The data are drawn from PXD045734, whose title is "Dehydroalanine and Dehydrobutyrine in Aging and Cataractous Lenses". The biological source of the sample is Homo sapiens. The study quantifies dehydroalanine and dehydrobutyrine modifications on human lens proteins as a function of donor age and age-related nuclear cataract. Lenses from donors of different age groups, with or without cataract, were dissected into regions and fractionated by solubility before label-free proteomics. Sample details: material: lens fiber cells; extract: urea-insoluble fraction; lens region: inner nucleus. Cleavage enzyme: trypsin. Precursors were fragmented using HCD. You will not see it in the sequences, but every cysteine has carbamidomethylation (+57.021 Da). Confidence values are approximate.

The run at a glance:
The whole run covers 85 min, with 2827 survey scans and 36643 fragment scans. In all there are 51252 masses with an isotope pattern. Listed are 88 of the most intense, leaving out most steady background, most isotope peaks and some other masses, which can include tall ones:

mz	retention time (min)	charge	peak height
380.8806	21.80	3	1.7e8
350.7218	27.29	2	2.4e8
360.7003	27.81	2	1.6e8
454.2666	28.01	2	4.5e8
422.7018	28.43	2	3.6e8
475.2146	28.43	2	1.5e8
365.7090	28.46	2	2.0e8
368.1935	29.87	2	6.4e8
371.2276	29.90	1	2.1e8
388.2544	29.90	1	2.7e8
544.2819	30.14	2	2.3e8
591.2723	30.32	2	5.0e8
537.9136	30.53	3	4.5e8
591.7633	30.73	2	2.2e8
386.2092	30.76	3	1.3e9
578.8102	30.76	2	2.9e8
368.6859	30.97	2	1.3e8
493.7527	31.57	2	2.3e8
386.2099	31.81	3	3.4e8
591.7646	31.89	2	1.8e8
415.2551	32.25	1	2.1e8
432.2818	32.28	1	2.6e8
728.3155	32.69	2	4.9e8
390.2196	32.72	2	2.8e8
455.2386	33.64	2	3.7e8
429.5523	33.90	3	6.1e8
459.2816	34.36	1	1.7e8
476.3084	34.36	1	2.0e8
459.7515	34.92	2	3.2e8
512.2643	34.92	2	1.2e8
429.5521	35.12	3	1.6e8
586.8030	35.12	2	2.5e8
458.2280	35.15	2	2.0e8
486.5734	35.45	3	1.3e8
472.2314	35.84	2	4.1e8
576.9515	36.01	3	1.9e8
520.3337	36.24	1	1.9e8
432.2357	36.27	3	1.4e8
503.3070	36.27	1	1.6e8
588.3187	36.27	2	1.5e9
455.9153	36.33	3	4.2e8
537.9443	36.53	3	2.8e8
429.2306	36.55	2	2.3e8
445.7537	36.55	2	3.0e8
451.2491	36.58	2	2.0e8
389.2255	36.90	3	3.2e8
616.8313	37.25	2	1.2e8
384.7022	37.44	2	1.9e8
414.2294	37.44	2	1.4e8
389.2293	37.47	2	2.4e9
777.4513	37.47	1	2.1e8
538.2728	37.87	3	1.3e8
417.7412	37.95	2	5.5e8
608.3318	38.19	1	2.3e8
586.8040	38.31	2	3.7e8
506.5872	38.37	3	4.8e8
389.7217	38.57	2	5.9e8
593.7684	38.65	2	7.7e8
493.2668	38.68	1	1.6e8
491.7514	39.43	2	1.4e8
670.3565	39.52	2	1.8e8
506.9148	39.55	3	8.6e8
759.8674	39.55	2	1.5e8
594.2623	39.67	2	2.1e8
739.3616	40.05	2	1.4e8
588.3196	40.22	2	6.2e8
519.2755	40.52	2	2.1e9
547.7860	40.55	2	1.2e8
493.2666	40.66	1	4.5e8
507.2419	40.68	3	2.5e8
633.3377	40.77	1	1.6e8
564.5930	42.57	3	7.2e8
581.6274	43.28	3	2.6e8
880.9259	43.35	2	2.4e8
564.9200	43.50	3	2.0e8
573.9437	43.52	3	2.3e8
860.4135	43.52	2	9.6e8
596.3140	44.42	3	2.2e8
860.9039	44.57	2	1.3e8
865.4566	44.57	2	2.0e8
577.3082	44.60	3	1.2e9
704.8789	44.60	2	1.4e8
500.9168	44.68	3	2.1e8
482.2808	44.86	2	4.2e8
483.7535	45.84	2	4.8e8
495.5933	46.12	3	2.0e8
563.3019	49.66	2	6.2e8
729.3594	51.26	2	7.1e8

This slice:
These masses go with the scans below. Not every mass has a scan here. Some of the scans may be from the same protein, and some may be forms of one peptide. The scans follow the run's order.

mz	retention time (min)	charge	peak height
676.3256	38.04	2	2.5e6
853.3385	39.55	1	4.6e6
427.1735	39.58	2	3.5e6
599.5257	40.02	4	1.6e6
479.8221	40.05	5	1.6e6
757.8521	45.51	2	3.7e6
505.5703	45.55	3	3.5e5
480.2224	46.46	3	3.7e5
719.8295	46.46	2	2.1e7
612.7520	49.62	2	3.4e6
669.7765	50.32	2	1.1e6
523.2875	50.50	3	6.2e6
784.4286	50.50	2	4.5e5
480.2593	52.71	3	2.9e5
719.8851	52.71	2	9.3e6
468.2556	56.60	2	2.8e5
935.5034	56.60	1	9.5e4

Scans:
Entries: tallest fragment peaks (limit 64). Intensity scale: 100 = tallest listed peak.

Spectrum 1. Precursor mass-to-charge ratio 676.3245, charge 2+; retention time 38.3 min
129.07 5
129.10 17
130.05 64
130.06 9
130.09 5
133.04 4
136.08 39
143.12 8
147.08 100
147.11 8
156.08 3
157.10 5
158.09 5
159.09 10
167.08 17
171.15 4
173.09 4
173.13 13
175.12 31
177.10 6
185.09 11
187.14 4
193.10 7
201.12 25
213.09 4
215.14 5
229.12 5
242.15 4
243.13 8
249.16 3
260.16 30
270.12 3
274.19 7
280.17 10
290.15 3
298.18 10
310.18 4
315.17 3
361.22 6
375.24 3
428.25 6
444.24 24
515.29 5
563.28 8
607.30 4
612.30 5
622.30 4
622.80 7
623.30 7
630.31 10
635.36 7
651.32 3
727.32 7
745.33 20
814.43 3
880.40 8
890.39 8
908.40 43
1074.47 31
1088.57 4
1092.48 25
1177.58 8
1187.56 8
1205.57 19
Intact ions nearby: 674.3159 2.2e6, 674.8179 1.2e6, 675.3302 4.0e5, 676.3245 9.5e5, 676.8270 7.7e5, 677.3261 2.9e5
Proposed peptide: KGELSDDYPSLQ
Match confidence: secure
From: Beta-crystallin A4 (CRYBA4, P53673)
Ion assignments: y1-H2O 129.07, y1-NH3 130.05, immonium Y 136.08, y1 147.08, PS-CO internal 157.10, PS-H2O internal 167.08, LS-CO internal 173.13, PS internal 185.09, LS internal 201.12, y2-H2O 242.15, y2-NH3 243.13, y2 260.16, PSL-H2O internal 280.17, PSL internal 298.18, b3 315.17, b4 428.25, y4 444.24, b5 515.29, y5 607.30, b6-H2O 612.30, b6 630.31, b7-H2O 727.32, b7 745.33, a8 880.40, b8-H2O 890.39, b8 908.40, b10-H2O 1074.47, b10 1092.48, a11 1177.58, b11-H2O 1187.56, b11 1205.57

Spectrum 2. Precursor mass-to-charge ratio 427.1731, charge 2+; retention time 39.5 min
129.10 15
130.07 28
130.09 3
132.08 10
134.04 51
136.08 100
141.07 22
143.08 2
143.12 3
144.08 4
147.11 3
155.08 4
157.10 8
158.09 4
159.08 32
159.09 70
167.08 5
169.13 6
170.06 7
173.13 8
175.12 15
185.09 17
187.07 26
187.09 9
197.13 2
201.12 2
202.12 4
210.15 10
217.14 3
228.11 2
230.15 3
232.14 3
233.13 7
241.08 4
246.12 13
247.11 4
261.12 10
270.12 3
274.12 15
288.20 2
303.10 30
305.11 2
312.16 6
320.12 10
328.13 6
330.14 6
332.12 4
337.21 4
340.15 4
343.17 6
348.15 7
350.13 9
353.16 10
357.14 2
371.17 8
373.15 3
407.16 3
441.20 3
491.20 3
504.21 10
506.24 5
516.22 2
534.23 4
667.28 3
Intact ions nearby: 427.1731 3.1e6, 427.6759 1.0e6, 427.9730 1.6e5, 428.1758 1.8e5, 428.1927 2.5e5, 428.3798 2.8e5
Proposed peptide: GEYPSWD
Match confidence: probable
From: Beta-crystallin A4 (CRYBA4, P53673)
Ion assignments: y1 134.04, immonium Y 136.08, PS-CO internal 157.10, a2 159.08, immonium W 159.09, PS-H2O internal 167.08, PS internal 185.09, b2 187.07, YP-CO internal 233.13, SW-CO internal 246.12, YP internal 261.12, SW internal 274.12, y2 320.12, YPS-H2O internal 330.14, b3-H2O 332.12, YPS internal 348.15, b3 350.13, PSW-H2O internal 353.16, PSW internal 371.17, y3 407.16, y4 504.21, b5 534.23, y5 667.28

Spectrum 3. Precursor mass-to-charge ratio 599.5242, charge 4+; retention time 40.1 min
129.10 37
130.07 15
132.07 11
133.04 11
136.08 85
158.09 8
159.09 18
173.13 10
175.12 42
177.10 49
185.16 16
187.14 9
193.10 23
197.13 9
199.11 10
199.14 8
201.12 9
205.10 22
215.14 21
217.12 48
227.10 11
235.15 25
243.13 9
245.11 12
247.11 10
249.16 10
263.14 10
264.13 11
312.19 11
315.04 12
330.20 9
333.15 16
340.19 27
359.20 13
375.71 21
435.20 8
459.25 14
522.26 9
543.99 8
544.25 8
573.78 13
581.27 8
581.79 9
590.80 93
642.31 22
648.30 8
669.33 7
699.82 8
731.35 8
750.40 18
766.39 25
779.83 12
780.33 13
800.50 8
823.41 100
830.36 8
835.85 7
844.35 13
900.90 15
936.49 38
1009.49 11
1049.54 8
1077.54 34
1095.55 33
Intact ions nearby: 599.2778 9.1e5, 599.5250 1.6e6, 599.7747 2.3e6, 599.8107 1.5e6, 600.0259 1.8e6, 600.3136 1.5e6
Proposed peptide: GFQYVLECDHHSGDYKHFR
Match confidence: secure
From: Beta-crystallin A4 (CRYBA4, P53673)
Ion assignments: immonium C(cam) 133.04, immonium Y 136.08, y1-NH3 158.09, y1 175.12, a2 177.10, b2 205.10, b3 333.15, y5^2 375.71, y3 459.25, DYKH internal 544.25, y9^2 573.78, y10^2 642.31, y11^2 699.82, y5 750.40, y12^2 779.83, y12^2 13C 780.33, y13-NH3^2 835.85, y13^2 844.35, y14^2 900.90, y8 1009.49

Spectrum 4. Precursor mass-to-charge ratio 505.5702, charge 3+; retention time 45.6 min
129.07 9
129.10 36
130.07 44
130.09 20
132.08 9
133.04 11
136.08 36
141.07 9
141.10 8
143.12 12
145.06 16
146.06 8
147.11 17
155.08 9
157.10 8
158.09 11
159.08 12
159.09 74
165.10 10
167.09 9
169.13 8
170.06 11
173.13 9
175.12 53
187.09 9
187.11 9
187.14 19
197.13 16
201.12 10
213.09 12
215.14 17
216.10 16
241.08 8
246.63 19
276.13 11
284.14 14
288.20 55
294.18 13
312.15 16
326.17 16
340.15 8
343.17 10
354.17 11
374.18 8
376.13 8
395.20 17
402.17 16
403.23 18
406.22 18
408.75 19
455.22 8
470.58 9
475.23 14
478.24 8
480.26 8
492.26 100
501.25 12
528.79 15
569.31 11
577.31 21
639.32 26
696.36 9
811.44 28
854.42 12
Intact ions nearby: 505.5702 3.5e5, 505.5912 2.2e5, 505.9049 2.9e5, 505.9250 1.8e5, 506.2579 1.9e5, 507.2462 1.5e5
Proposed peptide: SGAWVCSQFPGYR
Match confidence: secure
From: Beta-crystallin A4 (CRYBA4, P53673)
Ion assignments: immonium C(cam) 133.04, immonium Y 136.08, b2 145.06, y1-NH3 158.09, immonium W 159.09, y1 175.12, b3 216.10, y4^2 246.63, a4 374.18, CSQ internal 376.13, y3 395.20, b4 402.17, y4-NH3 475.23, y4 492.26, b5 501.25, y5 639.32, y7 854.42

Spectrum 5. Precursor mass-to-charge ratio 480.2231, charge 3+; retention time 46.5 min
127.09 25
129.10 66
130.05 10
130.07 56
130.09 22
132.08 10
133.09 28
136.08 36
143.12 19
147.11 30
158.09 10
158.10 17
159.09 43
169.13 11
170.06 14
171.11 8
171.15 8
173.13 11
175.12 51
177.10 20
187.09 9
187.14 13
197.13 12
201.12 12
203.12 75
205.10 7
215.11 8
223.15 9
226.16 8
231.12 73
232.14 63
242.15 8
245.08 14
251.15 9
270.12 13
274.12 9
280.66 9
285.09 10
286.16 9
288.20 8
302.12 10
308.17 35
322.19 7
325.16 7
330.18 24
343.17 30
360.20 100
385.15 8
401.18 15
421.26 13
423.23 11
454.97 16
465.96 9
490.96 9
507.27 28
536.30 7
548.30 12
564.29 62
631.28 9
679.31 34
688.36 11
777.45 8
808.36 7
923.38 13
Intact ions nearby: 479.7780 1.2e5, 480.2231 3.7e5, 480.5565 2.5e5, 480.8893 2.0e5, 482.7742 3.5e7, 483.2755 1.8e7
Proposed peptide: MVVWDEDGFQGR
Match confidence: secure
From: Beta-crystallin A4 (CRYBA4, P53673)
Ion assignments: y1-NH3 158.09, immonium W 159.09, y1 175.12, GF-CO internal 177.10, a2 203.12, GF internal 205.10, y2-NH3 215.11, b2 231.12, y2 232.14, DE internal 245.08, WD-CO internal 274.12, VW internal 286.16, WD internal 302.12, b3 330.18, y3-NH3 343.17, y3 360.20, VWD internal 401.18, y4 507.27, y5 564.29, y6 679.31, y7 808.36, y8 923.38

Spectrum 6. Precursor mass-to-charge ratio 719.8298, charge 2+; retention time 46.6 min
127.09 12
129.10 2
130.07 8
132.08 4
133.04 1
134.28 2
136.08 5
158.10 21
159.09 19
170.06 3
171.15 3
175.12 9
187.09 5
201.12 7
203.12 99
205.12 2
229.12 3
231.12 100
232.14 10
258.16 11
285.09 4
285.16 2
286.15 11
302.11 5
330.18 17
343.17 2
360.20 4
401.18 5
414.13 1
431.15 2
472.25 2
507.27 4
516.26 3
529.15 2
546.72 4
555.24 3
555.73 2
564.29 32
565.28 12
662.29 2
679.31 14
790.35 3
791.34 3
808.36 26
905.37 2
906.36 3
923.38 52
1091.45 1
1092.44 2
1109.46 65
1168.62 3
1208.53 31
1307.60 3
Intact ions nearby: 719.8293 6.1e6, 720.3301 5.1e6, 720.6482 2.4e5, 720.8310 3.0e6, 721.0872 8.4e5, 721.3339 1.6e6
The same neutral mass as scan 5, at another charge and at about the same time. Recurring here: that scan's y1, y2, y3, y4, y5, y6, y7 and y8.
Proposed peptide: MVVWDEDGFQGR
Match confidence: secure
From: Beta-crystallin A4 (CRYBA4, P53673)
Ion assignments: immonium W 159.09, y1 175.12, a2 203.12, b2 231.12, y2 232.14, VW-CO internal 258.16, VW internal 286.15, WD internal 302.11, b3 330.18, y3-NH3 343.17, y3 360.20, VWD internal 401.18, WDE internal 431.15, y4 507.27, b4 516.26, y9-NH3^2 546.72, y9^2 555.24, y5 564.29, y6-NH3 662.29, y6 679.31, y7-H2O 790.35, y7 808.36, y8-H2O 905.37, y8-NH3 906.36, y8 923.38, y9-H2O 1091.45, y9-NH3 1092.44, y9 1109.46, y10 1208.53, y11 1307.60

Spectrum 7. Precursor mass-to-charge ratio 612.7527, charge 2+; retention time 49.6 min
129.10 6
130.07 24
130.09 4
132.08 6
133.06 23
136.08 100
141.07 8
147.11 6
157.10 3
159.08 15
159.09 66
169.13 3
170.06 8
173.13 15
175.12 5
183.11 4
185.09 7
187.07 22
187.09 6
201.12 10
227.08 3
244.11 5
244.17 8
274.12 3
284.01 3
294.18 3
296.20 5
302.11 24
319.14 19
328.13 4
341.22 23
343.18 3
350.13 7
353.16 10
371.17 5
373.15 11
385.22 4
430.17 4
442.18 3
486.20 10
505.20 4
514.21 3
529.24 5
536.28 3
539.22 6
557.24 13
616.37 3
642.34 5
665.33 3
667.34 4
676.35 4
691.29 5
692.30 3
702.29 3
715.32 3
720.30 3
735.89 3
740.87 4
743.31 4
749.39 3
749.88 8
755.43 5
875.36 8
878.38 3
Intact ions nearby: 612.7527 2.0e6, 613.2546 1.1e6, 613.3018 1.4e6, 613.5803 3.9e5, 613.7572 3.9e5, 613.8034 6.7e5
Relative to scan 2, this peptide measures about 371.16 Da heavier. Shared peaks include scan 2's b2 and b3. Shifted by that mass: scan 2's y1 to 505.20 (y5 here), y2 to 691.29 (y6 here), y4 to 875.36 (y8 here).
Proposed peptide: GEYPSWDAWGG
Match confidence: secure
From: Beta-crystallin A4 (CRYBA4, P53673)
Ion assignments: y2 133.06, immonium Y 136.08, PS-CO internal 157.10, a2 159.08, immonium W 159.09, PS internal 185.09, b2 187.07, SW internal 274.12, WD internal 302.11, y3 319.14, b3 350.13, PSW-H2O internal 353.16, PSW internal 371.17, WDA internal 373.15, DAWG internal 430.17, PSWD internal 486.20, y5 505.20, PSWDA internal 557.24, y6 691.29, a6 692.30, b6-H2O 702.29, b6 720.30, PSWDAW internal 743.31, y8 875.36

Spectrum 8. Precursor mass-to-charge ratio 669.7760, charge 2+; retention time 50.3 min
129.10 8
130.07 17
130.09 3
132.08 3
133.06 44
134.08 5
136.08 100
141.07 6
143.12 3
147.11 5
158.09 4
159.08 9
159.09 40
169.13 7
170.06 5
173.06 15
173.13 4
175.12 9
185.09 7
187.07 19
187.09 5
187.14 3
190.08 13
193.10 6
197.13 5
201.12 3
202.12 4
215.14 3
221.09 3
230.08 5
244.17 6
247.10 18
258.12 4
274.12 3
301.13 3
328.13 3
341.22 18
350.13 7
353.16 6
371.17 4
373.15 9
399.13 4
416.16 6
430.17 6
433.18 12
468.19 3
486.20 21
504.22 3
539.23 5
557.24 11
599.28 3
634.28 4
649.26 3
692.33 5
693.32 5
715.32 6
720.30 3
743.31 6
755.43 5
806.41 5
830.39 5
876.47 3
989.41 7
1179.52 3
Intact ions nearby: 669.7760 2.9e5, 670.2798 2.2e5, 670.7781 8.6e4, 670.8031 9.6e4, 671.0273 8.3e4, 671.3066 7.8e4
Relative to scan 7, this peptide measures about 114.05 Da heavier. Recurring here: that scan's b2, b3 and b6. Moved by the same mass: scan 7's y2 to 247.10 (y3 here), y3 to 433.18 (y4 here), y8 to 989.41 (y9 here).
Proposed peptide: GEYPSWDAWGGN
Match confidence: secure
From: Beta-crystallin A4 (CRYBA4, P53673)
Ion assignments: y1 133.06, immonium Y 136.08, a2 159.08, immonium W 159.09, y2-NH3 173.06, PS internal 185.09, b2 187.07, y2 190.08, y3-NH3 230.08, y3 247.10, AW internal 258.12, SW internal 274.12, WGG internal 301.13, b3 350.13, WDA internal 373.15, y4-NH3 416.16, DAWG internal 430.17, y4 433.18, PSWD internal 486.20, y5 504.22, PSWDA internal 557.24, b6 720.30, PSWDAW internal 743.31, y9 989.41

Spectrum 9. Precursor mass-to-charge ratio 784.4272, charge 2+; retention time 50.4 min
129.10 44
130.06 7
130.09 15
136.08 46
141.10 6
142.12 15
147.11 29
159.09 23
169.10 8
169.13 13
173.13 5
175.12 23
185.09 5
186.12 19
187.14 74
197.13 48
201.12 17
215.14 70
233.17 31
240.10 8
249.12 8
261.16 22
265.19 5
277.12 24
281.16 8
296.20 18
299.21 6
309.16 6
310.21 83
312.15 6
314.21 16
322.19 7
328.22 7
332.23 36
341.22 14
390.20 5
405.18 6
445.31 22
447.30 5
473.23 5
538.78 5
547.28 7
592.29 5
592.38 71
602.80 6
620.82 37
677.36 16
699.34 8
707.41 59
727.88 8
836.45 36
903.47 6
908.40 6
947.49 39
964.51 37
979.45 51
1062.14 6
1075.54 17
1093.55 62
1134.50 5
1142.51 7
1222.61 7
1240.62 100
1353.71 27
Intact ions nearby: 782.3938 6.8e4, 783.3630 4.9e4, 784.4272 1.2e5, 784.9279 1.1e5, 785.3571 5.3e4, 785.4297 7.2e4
Proposed peptide: LTIFEQEN[Deamidated]FLGKK
Match confidence: secure
From: Beta-crystallin A4 (CRYBA4, P53673)
Ion assignments: y1-H2O 129.10, y1-NH3 130.09, y1 147.11, GK internal 186.12, a2 187.14, b2-H2O 197.13, b2 215.14, IF-CO internal 233.17, FE-CO internal 249.12, IF internal 261.16, FE internal 277.12, LGK internal 299.21, b3-H2O 310.21, b3 328.22, y3 332.23, IFE internal 390.20, FEQ internal 405.18, y4 445.31, y9^2 547.28, y5 592.38, y10^2 620.82, y11^2 677.36, y6 707.41, y12^2 727.88, y7 836.45, y8-NH3 947.49, y8 964.51, y9-H2O 1075.54, y9 1093.55, y10-H2O 1222.61, y10 1240.62, y11 1353.71

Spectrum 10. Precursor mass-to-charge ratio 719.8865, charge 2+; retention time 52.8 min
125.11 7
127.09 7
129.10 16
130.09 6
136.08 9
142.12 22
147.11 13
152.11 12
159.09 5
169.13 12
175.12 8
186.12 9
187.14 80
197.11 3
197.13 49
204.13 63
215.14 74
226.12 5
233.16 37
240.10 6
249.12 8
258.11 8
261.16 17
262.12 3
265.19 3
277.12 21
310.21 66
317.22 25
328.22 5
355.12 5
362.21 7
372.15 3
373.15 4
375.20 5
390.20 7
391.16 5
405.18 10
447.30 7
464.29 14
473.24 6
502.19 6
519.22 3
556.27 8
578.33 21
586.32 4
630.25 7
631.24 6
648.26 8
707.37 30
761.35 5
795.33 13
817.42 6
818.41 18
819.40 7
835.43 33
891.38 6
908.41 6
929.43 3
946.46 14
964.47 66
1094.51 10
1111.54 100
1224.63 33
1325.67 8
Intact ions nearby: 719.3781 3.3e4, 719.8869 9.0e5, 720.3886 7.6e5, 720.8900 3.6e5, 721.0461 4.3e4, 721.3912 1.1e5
Against scan 9, this peptide measures about 129.08 Da lighter. The peaks in common include that scan's b2, b3 and y1. Moved by the same mass: that scan's y6 to 578.33 (y5 here), y7 to 707.37 (y6 here), y8 to 835.43 (y7 here), y9 to 964.47 (y8 here), y10 to 1111.54 (y9 here).
Proposed peptide: LTIFEQENFLGK
Match confidence: secure
From: Beta-crystallin A4 (CRYBA4, P53673)
Ion assignments: y1-H2O 129.10, y1-NH3 130.09, y1 147.11, y2-H2O 186.12, a2 187.14, b2-H2O 197.13, y2 204.13, b2 215.14, IF-CO internal 233.16, EQ-H2O internal 240.10, FE-CO internal 249.12, EQ internal 258.11, IF internal 261.16, NF internal 262.12, FE internal 277.12, b3-H2O 310.21, y3 317.22, b3 328.22, TIF internal 362.21, QEN internal 372.15, ENF-H2O internal 373.15, NFL internal 375.20, IFE internal 390.20, ENF internal 391.16, FEQ internal 405.18, y4 464.29, QENF internal 519.22, y9^2 556.27, y5 578.33, b5-H2O 586.32, y6 707.37, y7-H2O 817.42, y7-NH3 818.41, y7 835.43, y8-H2O 946.46, y8 964.47, y9-NH3 1094.51, y9 1111.54, y10 1224.63, y11 1325.67

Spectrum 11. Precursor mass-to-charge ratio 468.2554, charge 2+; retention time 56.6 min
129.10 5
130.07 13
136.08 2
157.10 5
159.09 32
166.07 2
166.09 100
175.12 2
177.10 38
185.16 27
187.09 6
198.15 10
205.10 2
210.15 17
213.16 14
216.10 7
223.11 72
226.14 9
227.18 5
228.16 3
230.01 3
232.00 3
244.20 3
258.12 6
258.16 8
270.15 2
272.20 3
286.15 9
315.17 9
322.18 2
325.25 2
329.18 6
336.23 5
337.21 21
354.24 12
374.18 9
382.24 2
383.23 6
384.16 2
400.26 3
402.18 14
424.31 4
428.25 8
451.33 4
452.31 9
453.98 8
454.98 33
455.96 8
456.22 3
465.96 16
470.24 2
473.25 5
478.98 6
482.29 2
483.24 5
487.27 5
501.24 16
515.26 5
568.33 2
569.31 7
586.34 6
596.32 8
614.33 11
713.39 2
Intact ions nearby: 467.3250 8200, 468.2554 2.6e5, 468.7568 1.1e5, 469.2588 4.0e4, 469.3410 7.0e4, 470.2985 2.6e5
Proposed peptide: VLSGAWVGF
Match confidence: secure
From: Beta-crystallin A4 (CRYBA4, P53673)
Ion assignments: VG-CO internal 129.10, VG internal 157.10, immonium W 159.09, y1 166.09, a2 185.16, y2-H2O 205.10, b2 213.16, SGA internal 216.10, y2 223.11, AW internal 258.12, a3 272.20, WV internal 286.15, y3 322.18, LSGA internal 329.18, a5 400.26, SGAW internal 402.18, b5 428.25, a6 586.34, b6-H2O 596.32, b6 614.33, b7 713.39

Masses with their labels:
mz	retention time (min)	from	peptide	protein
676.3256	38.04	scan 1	KGELSDDYPSLQ	CRYBA4
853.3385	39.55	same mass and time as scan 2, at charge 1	GEYPSWD	CRYBA4
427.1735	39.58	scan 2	GEYPSWD	CRYBA4
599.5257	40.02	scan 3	GFQYVLECDHHSGDYKHFR	CRYBA4
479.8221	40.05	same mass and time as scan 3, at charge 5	GFQYVLECDHHSGDYKHFR	CRYBA4
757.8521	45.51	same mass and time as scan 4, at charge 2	SGAWVCSQFPGYR	CRYBA4
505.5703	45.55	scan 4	SGAWVCSQFPGYR	CRYBA4
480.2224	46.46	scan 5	MVVWDEDGFQGR	CRYBA4
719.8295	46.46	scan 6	MVVWDEDGFQGR	CRYBA4
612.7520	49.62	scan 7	GEYPSWDAWGG	CRYBA4
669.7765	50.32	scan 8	GEYPSWDAWGGN	CRYBA4
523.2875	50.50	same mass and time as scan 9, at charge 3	LTIFEQEN[Deamidated]FLGKK	CRYBA4
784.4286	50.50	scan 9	LTIFEQEN[Deamidated]FLGKK	CRYBA4
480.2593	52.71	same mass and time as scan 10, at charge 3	LTIFEQENFLGK	CRYBA4
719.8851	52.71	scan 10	LTIFEQENFLGK	CRYBA4
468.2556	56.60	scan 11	VLSGAWVGF	CRYBA4
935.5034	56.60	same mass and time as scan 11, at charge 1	VLSGAWVGF	CRYBA4

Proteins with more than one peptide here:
- Scans 1, 2, 3, 4, 5, 6, 7, 8, 9, 10 and 11: 10 peptides of Beta-crystallin A4 (CRYBA4, P53673). These scans cover residues 14-25, 49-57, 72-83, 107-130 and 146-177 of its 196 residues.